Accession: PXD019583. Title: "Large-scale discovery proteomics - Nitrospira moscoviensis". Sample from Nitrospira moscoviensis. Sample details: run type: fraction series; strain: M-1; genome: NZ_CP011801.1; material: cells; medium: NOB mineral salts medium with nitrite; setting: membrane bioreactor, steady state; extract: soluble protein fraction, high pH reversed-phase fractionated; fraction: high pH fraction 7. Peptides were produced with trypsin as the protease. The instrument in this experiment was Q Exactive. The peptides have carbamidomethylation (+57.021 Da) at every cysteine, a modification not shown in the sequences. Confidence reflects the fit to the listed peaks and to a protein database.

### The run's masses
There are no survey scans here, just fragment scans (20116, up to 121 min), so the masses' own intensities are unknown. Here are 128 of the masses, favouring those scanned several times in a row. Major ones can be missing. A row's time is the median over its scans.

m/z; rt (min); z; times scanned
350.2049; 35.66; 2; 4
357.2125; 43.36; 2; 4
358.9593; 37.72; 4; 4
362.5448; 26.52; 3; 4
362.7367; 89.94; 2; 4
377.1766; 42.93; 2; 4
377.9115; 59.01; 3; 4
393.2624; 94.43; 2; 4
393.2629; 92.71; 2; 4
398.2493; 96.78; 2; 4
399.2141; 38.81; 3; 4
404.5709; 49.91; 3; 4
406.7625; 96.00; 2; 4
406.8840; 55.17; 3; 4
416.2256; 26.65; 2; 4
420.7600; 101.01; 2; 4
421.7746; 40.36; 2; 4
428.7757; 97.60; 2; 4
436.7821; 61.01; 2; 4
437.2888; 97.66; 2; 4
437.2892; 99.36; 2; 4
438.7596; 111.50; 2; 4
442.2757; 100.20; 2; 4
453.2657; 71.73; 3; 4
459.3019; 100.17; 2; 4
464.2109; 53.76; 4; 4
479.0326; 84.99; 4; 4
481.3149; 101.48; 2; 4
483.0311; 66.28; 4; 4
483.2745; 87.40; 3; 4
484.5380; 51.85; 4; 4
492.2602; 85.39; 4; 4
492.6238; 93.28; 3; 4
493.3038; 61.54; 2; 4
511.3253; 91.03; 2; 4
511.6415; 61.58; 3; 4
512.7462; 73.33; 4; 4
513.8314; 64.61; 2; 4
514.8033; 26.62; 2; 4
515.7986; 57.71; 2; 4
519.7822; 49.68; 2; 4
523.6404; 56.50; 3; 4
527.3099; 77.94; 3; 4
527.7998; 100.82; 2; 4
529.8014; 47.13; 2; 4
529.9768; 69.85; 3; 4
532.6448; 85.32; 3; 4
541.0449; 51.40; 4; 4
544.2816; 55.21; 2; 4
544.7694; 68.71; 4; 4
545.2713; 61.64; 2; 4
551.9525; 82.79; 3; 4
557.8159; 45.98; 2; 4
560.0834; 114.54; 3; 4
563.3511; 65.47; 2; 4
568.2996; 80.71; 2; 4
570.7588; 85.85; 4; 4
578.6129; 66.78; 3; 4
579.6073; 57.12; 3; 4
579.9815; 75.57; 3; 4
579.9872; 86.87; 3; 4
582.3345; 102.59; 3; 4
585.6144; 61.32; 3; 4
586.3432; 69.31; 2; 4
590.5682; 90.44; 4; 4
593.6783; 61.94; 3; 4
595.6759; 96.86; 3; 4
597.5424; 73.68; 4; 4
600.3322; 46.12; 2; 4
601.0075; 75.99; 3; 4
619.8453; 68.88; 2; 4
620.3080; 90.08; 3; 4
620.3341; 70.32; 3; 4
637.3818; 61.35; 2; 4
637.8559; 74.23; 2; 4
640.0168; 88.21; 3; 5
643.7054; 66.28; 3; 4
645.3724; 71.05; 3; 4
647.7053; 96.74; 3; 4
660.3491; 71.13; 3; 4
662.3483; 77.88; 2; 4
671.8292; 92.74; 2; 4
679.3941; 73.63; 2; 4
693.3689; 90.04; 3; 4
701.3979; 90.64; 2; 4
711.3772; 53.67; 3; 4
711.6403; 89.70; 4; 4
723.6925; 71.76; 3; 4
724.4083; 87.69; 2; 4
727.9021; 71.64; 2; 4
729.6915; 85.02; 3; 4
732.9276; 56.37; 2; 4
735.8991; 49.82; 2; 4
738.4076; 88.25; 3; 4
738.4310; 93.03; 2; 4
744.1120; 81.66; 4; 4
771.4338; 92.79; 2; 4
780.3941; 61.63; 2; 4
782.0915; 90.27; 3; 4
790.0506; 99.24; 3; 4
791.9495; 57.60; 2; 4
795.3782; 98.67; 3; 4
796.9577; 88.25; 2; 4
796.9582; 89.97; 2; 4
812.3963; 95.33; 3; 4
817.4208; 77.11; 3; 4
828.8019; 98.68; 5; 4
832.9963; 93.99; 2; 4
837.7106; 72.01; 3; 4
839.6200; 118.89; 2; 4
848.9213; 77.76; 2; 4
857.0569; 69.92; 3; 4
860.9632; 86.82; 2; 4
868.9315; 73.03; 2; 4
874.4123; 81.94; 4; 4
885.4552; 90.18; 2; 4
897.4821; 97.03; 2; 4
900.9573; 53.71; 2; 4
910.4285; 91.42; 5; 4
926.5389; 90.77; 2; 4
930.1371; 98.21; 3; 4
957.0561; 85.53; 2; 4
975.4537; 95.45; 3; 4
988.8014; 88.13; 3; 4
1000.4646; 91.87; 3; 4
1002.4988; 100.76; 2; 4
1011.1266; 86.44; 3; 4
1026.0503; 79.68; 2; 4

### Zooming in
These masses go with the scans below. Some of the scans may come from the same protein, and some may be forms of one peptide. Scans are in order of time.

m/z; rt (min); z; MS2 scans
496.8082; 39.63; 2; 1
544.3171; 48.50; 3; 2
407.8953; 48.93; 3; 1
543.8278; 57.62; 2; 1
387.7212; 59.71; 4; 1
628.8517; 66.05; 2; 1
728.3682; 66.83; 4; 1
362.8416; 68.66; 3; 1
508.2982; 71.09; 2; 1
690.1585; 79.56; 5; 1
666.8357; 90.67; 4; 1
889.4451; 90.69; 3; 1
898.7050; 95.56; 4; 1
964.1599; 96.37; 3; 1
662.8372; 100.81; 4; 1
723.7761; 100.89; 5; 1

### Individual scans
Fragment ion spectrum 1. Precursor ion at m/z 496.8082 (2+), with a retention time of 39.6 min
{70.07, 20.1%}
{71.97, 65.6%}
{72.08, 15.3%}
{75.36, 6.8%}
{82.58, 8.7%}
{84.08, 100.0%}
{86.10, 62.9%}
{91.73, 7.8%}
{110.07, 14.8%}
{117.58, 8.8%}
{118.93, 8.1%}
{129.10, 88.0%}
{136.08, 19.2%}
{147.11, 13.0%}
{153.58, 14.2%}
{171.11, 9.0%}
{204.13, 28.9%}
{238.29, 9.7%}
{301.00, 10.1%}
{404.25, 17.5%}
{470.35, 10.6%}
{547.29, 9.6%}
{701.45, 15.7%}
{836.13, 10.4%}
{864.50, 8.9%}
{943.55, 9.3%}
Sequence: KYAILSLGK
Probability correct: 0.99
Also possible: none
Source protein: HEAT repeat domain-containing protein (NITMOv2_1179, A0A0K2G9J4)
Fragment ions:
147.11 y1 +K
204.13 y2 +G
404.25 y4 +SL
701.45 y7 +AIL
129.10 y1-H2O
84.08 K-NH3 immonium
86.10 L/I immonium
136.08 Y immonium

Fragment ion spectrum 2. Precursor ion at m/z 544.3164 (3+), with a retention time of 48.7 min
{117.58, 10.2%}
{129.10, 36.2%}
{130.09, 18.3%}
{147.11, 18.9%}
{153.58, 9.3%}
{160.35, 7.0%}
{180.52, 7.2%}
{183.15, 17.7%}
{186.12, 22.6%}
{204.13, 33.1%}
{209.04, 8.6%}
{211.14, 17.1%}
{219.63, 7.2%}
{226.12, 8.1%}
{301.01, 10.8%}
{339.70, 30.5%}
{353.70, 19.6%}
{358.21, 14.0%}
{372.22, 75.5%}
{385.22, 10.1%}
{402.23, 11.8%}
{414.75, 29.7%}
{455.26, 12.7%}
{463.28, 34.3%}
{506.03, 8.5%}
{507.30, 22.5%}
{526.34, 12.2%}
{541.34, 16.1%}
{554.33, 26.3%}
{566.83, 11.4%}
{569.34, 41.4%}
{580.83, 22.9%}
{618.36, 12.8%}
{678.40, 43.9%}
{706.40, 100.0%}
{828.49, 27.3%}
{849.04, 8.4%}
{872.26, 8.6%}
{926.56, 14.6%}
Sequence: LRDIAHPPLFVPAGK
Probability correct: 0.99
Also possible: none
Source protein: HlyC/CorC family transporter (NITMOv2_2300, A0A0K2GCM9)
Fragment ions:
147.11 y1 +K
204.13 y2 +G
372.22 y4 +PA
618.36 y6 +FV
828.49 y8 +PL
414.75 y8++
463.28 y9++ +P
385.22 b3 +LRD
569.34 b5 +IA
706.40 b6 +H
353.70 b6++
402.23 b7++ +P
507.30 b9++ +PL
580.83 b10++ +F
129.10 y1-H2O
130.09 y1-NH3
186.12 y2-H2O
541.34 a5
678.40 a6
183.15 internal-PL-CO
211.14 internal-PL
226.12 internal-PAG
358.21 internal-PLF
455.26 internal-PPLF
554.33 internal-PPLFV

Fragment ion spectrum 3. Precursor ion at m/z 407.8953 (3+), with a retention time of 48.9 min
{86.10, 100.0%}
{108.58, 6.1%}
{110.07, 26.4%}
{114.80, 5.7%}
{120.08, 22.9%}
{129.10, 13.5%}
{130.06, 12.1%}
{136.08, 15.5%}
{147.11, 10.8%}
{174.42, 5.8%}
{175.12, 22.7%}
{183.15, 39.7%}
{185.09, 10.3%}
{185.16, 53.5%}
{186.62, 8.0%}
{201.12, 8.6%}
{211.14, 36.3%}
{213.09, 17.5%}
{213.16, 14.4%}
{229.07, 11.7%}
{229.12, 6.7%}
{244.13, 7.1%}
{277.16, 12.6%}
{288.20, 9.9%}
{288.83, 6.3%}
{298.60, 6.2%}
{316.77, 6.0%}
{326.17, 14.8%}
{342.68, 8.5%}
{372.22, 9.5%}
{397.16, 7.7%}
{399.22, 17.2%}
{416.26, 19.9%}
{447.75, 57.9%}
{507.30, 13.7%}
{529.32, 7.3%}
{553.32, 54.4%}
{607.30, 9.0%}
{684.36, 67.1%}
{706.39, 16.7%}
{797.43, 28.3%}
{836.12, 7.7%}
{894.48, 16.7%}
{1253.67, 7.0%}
Sequence: VLDPLMHQLR
Probability correct: 0.99
Also possible: none
Source protein: HEAT repeat domain-containing protein (NITMOv2_1179, A0A0K2G9J4)
Fragment ions:
175.12 y1 +R
288.20 y2 +L
416.26 y3 +Q
553.32 y4 +H
277.16 y4++
684.36 y5 +M
342.68 y5++
797.43 y6 +L
399.22 y6++
894.48 y7 +P
447.75 y7++
213.16 b2 +VL
185.16 a2
183.15 internal-PL-CO
185.09 internal-DP-CO
201.12 internal-LD-CO
211.14 internal-PL
213.09 internal-DP
229.12 internal-LD
326.17 internal-LDP
397.16 internal-MHQ
607.30 internal-PLMHQ
86.10 L/I immonium
110.07 H immonium

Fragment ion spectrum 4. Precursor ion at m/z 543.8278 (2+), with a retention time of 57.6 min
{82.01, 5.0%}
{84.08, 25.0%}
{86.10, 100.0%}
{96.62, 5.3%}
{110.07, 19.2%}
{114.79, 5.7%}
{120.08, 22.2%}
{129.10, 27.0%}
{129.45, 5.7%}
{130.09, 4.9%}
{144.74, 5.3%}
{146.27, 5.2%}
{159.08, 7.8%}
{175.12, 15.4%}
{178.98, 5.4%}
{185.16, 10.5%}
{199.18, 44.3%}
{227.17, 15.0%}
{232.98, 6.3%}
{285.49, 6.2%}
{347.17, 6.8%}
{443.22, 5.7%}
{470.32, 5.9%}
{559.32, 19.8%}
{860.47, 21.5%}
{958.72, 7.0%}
Sequence: LLSTILVGDR
Probability correct: 0.90
Also possible: none
Source protein: HlyC/CorC family transporter (NITMOv2_2300, A0A0K2GCM9)
Fragment ions:
175.12 y1 +R
347.17 y3 +GD
559.32 y5 +LV
860.47 y8 +STI
227.17 b2 +LL
199.18 a2
86.10 L/I immonium

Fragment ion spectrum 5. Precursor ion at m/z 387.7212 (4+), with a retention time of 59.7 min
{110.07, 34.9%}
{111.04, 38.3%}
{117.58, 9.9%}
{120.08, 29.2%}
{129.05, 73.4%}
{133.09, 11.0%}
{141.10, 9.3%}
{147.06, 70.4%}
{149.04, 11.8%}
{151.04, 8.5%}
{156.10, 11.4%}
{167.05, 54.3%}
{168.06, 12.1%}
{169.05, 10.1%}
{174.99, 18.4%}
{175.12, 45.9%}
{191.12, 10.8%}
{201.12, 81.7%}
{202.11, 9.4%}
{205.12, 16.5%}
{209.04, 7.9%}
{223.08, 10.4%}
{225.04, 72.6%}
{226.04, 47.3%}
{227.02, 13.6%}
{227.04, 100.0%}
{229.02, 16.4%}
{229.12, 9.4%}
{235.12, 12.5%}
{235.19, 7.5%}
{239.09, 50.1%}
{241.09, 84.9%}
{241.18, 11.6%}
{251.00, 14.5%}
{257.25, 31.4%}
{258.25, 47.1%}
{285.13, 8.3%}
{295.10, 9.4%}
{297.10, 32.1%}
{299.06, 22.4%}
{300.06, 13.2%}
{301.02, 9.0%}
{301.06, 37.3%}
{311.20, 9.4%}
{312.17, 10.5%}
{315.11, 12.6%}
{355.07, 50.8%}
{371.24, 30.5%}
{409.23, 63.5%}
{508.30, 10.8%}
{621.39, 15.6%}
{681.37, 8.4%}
Sequence: DIVFHTTLLVPHR
Probability correct: 0.99
Also possible: none
Source protein: Antitoxin SocA-like Panacea domain-containing protein (NITMOv2_0917, A0A0K2G8Q2)
Fragment ions:
175.12 y1 +R
312.17 y2 +H
409.23 y3 +P
205.12 y3++
508.30 y4 +V
621.39 y5 +L
311.20 y5++
229.12 b2 +DI
201.12 a2
110.07 H immonium
120.08 F immonium

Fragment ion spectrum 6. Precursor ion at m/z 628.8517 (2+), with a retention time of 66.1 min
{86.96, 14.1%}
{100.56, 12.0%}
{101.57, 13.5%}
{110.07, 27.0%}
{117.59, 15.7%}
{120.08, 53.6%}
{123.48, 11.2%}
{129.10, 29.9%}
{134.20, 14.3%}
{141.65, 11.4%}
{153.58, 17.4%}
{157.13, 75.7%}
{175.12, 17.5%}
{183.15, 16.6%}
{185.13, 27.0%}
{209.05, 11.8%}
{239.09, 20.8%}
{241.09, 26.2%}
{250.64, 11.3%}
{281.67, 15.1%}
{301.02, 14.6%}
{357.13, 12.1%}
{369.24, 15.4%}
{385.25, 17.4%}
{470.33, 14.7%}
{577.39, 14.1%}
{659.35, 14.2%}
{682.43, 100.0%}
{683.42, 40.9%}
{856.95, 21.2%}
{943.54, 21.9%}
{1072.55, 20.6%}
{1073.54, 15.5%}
Sequence: AIENFPISPLR
Probability correct: 0.99
Also possible: none
Source protein: Fumarate hydratase class II (fumC, A0A0K2GC26)
Fragment ions:
175.12 y1 +R
385.25 y3 +PL
682.43 y6 +PIS
943.54 y8 +NF
185.13 b2 +AI
157.13 a2
120.08 F immonium

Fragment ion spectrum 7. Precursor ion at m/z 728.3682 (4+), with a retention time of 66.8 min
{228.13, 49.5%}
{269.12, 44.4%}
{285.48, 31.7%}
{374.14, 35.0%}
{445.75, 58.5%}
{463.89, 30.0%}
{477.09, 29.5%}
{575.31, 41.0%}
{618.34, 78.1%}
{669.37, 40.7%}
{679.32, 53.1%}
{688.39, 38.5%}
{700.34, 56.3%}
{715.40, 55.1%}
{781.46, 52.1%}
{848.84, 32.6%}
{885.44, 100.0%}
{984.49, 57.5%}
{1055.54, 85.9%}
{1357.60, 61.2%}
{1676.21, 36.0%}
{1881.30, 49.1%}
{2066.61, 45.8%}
Sequence: RAQEALSEVALGGTAVGTGLNCHPQFAR
Probability correct: 0.60
Also possible: none of these, 0.40
Source protein: Fumarate hydratase class II (fumC, A0A0K2GC26), if the peptide is right
Fragment ions:
618.34 y5
679.32 y12++
669.37 b6
885.44 b8 +SE
984.49 b9 +V
1055.54 b10 +A
228.13 internal-LGG

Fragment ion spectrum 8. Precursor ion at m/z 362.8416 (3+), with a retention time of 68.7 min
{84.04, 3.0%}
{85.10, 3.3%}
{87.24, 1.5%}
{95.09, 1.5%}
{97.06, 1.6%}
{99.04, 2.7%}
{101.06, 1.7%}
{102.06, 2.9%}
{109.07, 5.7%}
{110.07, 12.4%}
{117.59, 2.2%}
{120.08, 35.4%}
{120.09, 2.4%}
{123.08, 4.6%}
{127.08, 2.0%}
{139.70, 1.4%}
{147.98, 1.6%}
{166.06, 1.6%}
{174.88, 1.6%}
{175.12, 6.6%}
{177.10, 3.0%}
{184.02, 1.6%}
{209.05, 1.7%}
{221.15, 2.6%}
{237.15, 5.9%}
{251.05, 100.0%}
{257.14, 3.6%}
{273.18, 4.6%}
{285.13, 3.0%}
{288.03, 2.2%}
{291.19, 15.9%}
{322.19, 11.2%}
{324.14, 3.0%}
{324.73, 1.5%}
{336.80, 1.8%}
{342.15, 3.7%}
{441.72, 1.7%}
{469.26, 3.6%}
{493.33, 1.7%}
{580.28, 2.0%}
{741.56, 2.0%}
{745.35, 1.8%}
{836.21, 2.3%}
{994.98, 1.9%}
Sequence: GFHFEFFR
Probability correct: 0.99
Also possible: none
Source protein: Antitoxin SocA-like Panacea domain-containing protein (NITMOv2_0917, A0A0K2G8Q2)
Fragment ions:
175.12 y1 +R
322.19 y2 +F
469.26 y3 +F
745.35 y5 +FE
441.72 y6++ +H
342.15 b3 +GFH
580.28 y4-H2O
324.14 b3-H2O
177.10 a2
84.04 E-H2O immonium
102.06 E immonium
110.07 H immonium
120.08 F immonium

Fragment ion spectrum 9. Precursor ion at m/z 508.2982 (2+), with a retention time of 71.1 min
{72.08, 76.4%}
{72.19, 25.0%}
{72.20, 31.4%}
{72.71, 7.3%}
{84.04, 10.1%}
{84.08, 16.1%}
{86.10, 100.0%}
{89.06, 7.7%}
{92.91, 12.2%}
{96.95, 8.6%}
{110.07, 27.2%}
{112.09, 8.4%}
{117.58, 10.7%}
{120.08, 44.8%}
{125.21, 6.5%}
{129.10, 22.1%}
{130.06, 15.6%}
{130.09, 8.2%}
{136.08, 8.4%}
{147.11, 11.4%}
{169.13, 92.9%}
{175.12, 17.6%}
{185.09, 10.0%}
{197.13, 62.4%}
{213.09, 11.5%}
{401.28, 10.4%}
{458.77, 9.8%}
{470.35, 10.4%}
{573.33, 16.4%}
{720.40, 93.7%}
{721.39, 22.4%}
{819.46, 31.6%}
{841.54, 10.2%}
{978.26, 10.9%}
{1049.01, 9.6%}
Sequence: VPVFGDLIR
Probability correct: 0.99
Also possible: none
Source protein: Type IV pilus biogenesis protein PilC (pilC, A0A0K2G7Z0)
Fragment ions:
175.12 y1 +R
401.28 y3 +LI
573.33 y5 +GD
720.40 y6 +F
819.46 y7 +V
458.77 y8++ +P
197.13 b2 +VP
169.13 a2
72.08 V immonium
86.10 L/I immonium
112.09 R-NH3 immonium
120.08 F immonium

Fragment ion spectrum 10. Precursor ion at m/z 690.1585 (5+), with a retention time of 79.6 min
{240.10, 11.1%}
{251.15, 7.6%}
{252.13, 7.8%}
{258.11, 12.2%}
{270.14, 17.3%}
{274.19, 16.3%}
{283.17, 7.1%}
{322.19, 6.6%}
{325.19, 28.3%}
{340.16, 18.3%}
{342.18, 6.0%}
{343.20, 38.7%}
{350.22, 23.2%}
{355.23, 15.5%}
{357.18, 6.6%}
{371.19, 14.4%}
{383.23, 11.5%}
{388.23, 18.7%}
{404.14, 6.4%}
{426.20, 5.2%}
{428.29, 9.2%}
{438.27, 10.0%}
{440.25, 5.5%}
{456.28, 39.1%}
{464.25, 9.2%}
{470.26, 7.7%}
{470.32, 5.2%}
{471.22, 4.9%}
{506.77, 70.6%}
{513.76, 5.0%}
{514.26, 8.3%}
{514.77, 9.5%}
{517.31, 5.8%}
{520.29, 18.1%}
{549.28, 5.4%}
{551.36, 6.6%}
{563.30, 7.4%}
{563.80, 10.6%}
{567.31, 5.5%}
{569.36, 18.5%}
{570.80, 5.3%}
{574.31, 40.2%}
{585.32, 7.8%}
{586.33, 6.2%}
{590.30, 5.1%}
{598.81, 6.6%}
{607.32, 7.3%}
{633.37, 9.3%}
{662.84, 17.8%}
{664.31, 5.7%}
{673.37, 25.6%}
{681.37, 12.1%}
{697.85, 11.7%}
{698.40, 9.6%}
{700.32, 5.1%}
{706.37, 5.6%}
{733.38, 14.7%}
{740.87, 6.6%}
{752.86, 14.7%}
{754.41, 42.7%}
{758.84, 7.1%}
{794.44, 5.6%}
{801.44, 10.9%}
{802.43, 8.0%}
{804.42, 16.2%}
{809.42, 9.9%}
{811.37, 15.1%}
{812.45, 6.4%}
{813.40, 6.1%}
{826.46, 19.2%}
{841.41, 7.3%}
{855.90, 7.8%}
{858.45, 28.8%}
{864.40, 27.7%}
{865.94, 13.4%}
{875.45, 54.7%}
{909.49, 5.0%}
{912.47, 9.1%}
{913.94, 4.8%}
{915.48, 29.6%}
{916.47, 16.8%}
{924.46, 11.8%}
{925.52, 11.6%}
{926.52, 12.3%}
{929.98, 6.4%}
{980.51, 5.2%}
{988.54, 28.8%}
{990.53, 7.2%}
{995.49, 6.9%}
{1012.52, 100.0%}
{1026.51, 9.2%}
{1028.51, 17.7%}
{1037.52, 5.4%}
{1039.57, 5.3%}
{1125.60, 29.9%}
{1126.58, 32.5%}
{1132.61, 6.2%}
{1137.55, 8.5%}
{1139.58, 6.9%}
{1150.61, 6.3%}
Sequence: LVHPNDHVNLGQSSNDVIPTAIHIAASETIQR
Probability correct: 0.99
Also possible: none
Source protein: Fumarate hydratase class II (fumC, A0A0K2GC26)
Fragment ions:
517.31 y4
733.38 y6 +SE
804.42 y7 +A
875.45 y8 +A
988.54 y9 +I
1125.60 y10 +H
563.30 y10++
754.41 y14++
350.22 b3 +LVH
813.40 b7
912.47 b8 +V
1026.51 b9 +N
513.76 b9++
1139.58 b10 +L
598.81 b11++ +G
662.84 b12++ +Q
864.40 b16++
913.94 b17++ +V
802.43 y15-NH3++
909.49 y17-NH3++
590.30 b11-NH3++
697.85 b13-NH3++
740.87 b14-H2O++
855.90 b16-NH3++
252.13 internal-PTA-H2O
270.14 internal-PTA
322.19 internal-AIH
325.19 internal-TIQ-H2O
343.20 internal-TIQ
383.23 internal-IPTA
404.14 internal-SSND
520.29 internal-PTAIH
633.37 internal-PTAIHI

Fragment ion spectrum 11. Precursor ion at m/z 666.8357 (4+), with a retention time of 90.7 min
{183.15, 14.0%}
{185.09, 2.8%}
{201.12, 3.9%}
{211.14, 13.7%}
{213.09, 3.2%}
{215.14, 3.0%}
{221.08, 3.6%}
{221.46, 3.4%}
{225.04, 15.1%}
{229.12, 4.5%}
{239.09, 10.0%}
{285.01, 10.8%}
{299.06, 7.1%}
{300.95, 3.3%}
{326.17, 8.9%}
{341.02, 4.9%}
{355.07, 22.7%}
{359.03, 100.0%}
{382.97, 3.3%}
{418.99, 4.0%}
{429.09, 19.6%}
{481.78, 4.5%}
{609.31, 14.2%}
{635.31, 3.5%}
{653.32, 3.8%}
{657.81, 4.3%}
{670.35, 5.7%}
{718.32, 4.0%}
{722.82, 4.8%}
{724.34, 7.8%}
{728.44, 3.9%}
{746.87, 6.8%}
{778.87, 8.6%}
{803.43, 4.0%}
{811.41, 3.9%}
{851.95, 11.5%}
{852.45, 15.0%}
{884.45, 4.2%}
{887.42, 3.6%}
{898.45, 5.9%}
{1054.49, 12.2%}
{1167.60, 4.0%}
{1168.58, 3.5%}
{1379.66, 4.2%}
Sequence: IKNNEAIDPLIEM(+15.99)LSDKDWFTR
Probability correct: 0.90
Also possible: none
Source protein: HEAT repeat domain-containing protein (NITMOv2_1179, A0A0K2G9J4)
Fragment ions:
609.31 y4
724.34 y5 +D
852.45 y6 +K
1054.49 y8 +SD
1167.60 y9 +L
657.81 y10++ +M(+15.99)
778.87 y12++ +IE
670.35 b6
898.45 b8 +ID
1379.66 y11-CH4SO
746.87 y12-CH4SO++
653.32 b6-NH3
326.17 internal-IDP

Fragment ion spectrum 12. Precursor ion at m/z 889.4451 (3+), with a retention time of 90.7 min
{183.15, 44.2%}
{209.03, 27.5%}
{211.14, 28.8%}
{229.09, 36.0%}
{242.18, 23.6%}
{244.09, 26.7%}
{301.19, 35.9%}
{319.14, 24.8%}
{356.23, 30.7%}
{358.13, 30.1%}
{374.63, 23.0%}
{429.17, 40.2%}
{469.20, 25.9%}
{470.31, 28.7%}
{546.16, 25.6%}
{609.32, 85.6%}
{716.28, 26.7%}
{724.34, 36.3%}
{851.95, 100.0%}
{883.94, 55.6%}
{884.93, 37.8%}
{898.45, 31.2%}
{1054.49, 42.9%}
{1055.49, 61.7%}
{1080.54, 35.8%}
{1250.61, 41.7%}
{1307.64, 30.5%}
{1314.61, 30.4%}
Sequence: IKNNEAIDPLIEM(+15.99)LSDKDWFTR selected as M+2
Probability correct: 0.90
Also possible: none
Source protein: HEAT repeat domain-containing protein (NITMOv2_1179, A0A0K2G9J4)
Fragment ions:
609.32 y4
724.34 y5 +D
1054.49 y8 +SDK
1314.61 y10 +M(+15.99)L
883.94 y14++
242.18 b2 +IK
356.23 b3 +N
898.45 b8
1250.61 y10-CH4SO
429.17 internal-NNEA
1055.49 y8 isotope

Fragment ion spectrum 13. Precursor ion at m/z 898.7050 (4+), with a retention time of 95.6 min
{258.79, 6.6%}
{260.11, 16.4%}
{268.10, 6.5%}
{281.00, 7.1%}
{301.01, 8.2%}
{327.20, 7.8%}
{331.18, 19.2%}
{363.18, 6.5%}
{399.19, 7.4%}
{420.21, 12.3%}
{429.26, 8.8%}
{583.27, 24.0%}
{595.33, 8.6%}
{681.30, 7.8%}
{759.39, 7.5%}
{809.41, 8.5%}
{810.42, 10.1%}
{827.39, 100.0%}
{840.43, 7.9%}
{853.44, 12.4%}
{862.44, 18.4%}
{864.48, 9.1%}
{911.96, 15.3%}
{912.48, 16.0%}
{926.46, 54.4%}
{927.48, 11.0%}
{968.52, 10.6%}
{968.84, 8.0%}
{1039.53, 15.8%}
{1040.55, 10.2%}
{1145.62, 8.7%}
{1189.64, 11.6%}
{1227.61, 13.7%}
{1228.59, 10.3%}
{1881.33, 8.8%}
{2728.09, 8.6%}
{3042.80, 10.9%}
Sequence: no confident match

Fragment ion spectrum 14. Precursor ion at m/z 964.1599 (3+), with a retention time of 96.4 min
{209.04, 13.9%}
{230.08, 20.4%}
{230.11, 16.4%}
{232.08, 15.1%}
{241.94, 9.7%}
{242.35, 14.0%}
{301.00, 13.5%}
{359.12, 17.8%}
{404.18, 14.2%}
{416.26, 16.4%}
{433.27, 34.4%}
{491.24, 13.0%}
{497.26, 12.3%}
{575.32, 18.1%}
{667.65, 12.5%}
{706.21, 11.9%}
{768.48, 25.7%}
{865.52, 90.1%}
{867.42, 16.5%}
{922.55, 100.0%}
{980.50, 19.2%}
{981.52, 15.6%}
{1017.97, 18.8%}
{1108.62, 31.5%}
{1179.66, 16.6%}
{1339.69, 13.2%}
Sequence: EYPQHIVLVNDELCAWGPPAAILQR selected as M+1
Probability correct: 0.90
Also possible: none
Source protein: PDZ domain-containing protein (NITMOv2_3593, A0A0K2GGA6)
Fragment ions:
416.26 y3 +LQR
768.48 y7
865.52 y8 +P
433.27 y8++
922.55 y9 +G
1108.62 y10 +W
1179.66 y11 +A
1339.69 y12 +C
867.42 b7
980.50 b8 +L
230.08 internal-ND
232.08 internal-CA
359.12 internal-NDE

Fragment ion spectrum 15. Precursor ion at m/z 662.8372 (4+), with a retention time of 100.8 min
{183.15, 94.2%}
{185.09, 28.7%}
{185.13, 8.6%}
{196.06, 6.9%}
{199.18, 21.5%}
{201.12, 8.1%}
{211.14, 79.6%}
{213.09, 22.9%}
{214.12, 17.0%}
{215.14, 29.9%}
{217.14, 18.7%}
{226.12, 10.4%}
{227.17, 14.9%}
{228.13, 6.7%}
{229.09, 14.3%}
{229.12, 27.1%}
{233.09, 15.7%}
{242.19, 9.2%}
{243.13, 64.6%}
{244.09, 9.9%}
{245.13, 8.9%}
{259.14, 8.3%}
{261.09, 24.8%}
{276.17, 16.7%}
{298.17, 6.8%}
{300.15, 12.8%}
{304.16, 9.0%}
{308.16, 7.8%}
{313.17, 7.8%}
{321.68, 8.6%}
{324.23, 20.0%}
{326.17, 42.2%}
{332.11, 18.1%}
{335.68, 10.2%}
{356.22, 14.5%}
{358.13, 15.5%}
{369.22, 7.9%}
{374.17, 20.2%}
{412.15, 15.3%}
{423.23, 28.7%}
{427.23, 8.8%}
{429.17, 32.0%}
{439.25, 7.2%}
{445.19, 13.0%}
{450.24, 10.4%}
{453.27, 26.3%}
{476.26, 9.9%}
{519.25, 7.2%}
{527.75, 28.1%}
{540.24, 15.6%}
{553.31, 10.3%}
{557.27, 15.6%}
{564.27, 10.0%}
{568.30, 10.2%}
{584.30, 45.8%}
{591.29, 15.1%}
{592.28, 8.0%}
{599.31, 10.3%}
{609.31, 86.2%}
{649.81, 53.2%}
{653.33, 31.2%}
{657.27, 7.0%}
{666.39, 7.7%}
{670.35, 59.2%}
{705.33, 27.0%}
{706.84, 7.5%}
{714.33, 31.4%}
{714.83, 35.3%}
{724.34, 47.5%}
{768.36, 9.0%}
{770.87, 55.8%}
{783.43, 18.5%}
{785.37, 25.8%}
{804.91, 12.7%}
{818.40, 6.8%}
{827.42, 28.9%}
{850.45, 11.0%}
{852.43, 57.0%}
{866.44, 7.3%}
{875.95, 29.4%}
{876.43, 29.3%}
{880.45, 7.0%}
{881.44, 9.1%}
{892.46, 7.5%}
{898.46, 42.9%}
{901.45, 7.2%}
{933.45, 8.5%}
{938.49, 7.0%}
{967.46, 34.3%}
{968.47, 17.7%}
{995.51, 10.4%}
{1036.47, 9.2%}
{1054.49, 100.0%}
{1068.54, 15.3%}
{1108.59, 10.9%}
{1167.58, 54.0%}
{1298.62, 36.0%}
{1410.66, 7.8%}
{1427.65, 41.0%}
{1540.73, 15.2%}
Compared with scan 11, the neutral mass is about 15.99 Da lighter. Shared peaks include scan 11's b6, b8, y4, y5, y6, y8 and y9. Shifted by that mass, divided by the ion's charge: that scan's y10++ to 649.81, y12++ to 770.87.
Sequence: IKNNEAIDPLIEMLSDKDWFTR
Probability correct: 0.99
Also possible: none
Source protein: HEAT repeat domain-containing protein (NITMOv2_1179, A0A0K2G9J4)
Fragment ions:
276.17 y2 +TR
423.23 y3 +F
609.31 y4 +W
724.34 y5 +D
852.43 y6 +K
967.46 y7 +D
1054.49 y8 +S
527.75 y8++
1167.58 y9 +L
584.30 y9++
1298.62 y10 +M
649.81 y10++
1427.65 y11 +E
714.33 y11++
1540.73 y12 +I
770.87 y12++
827.42 y13++ +L
875.95 y14++ +P
933.45 y15++ +D
242.19 b2 +IK
599.31 b5 +NNE
300.15 b5++
670.35 b6 +A
335.68 b6++
783.43 b7 +I
898.46 b8 +D
995.51 b9 +P
1108.59 b10 +L
259.14 y2-NH3
591.29 y4-H2O
1036.47 y8-H2O
705.33 y11-H2O++
818.40 y13-H2O++
653.33 b6-NH3
880.45 b8-H2O
183.15 internal-PL-CO
185.09 internal-DP-CO
185.13 internal-AI
199.18 internal-LI-CO
201.12 internal-LS
211.14 internal-PL
213.09 internal-DP
215.14 internal-IE-CO
217.14 internal-ML-CO
227.17 internal-LI
229.09 internal-NN
229.12 internal-ID
233.09 internal-EM-CO
243.13 internal-IE
244.09 internal-NE
245.13 internal-ML
261.09 internal-EM
324.23 internal-PLI
326.17 internal-IDP
358.13 internal-NNE
374.17 internal-IEM
429.17 internal-NNEA
439.25 internal-IDPL
453.27 internal-PLIE
714.83 y11++ isotope

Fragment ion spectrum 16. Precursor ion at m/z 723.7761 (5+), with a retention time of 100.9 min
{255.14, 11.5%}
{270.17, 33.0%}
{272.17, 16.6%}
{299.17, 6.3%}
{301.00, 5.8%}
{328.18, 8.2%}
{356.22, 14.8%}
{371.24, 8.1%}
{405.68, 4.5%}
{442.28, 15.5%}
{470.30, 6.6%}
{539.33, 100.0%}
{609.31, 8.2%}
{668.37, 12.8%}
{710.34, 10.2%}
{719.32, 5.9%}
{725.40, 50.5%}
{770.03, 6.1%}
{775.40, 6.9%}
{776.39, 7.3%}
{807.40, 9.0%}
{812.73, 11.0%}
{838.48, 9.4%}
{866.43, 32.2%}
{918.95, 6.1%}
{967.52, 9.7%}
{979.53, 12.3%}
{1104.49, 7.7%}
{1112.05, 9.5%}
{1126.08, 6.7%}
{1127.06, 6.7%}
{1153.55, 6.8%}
Sequence: VLDPLMHQLRNDEFKDDAINALVELGEPAVPR
Probability correct: 0.90
Also possible: none
Source protein: HEAT repeat domain-containing protein (NITMOv2_1179, A0A0K2G9J4)
Fragment ions:
272.17 y2 +PR
371.24 y3 +V
442.28 y4 +A
539.33 y5 +P
270.17 y5++
668.37 y6 +E
725.40 y7 +G
838.48 y8 +L
967.52 y9 +E
328.18 b3 +VLD
812.73 b21+++
255.14 y2-NH3
299.17 internal-AIN

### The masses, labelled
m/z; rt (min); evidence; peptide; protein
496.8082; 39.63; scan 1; KYAILSLGK; HEAT repeat domain-containing protein (A0A0K2G9J4)
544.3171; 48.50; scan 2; LRDIAHPPLFVPAGK; HlyC/CorC family transporter (A0A0K2GCM9)
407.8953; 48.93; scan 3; VLDPLMHQLR; HEAT repeat domain-containing protein (A0A0K2G9J4)
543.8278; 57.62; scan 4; LLSTILVGDR; HlyC/CorC family transporter (A0A0K2GCM9)
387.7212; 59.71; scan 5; DIVFHTTLLVPHR; Antitoxin SocA-like Panacea domain-containing protein (A0A0K2G8Q2)
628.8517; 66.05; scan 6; AIENFPISPLR; fumC
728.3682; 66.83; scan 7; RAQEALSEVALGGTAVGTGLNCHPQFAR (uncertain); fumC, if the peptide is right
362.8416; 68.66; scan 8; GFHFEFFR; Antitoxin SocA-like Panacea domain-containing protein (A0A0K2G8Q2)
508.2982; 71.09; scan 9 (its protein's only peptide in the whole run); VPVFGDLIR; pilC (rests on one peptide)
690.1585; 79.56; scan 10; LVHPNDHVNLGQSSNDVIPTAIHIAASETIQR; fumC
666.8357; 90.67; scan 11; IKNNEAIDPLIEM(+15.99)LSDKDWFTR; HEAT repeat domain-containing protein (A0A0K2G9J4)
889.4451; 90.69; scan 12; IKNNEAIDPLIEM(+15.99)LSDKDWFTR selected as M+2; HEAT repeat domain-containing protein (A0A0K2G9J4)
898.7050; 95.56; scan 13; not assigned; -
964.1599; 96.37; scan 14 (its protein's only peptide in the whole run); EYPQHIVLVNDELCAWGPPAAILQR selected as M+1; PDZ domain-containing protein (A0A0K2GGA6) (rests on one peptide)
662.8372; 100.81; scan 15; IKNNEAIDPLIEMLSDKDWFTR; HEAT repeat domain-containing protein (A0A0K2G9J4)
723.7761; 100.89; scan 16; VLDPLMHQLRNDEFKDDAINALVELGEPAVPR; HEAT repeat domain-containing protein (A0A0K2G9J4)

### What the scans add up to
- Scans 1, 3, 11, 12, 15 and 16: 4 peptides of HEAT repeat domain-containing protein (NITMOv2_1179, A0A0K2G9J4). These scans cover residues 132-140, 146-177 and 200-221 of its 274 residues.
- Scans 2 and 4: 2 peptides of HlyC/CorC family transporter (NITMOv2_2300, A0A0K2GCM9). These scans cover residues 55-64 and 265-279 of its 424 residues.
- Scans 5 and 8: 2 peptides of Antitoxin SocA-like Panacea domain-containing protein (NITMOv2_0917, A0A0K2G8Q2). These scans cover residues 50-57 and 152-164 of its 198 residues.
- Scans 6 and 10: 2 peptides of Fumarate hydratase class II (fumC, A0A0K2GC26). These scans cover residues 44-54 and 141-172 of its 485 residues. Scan 7 may belong here too.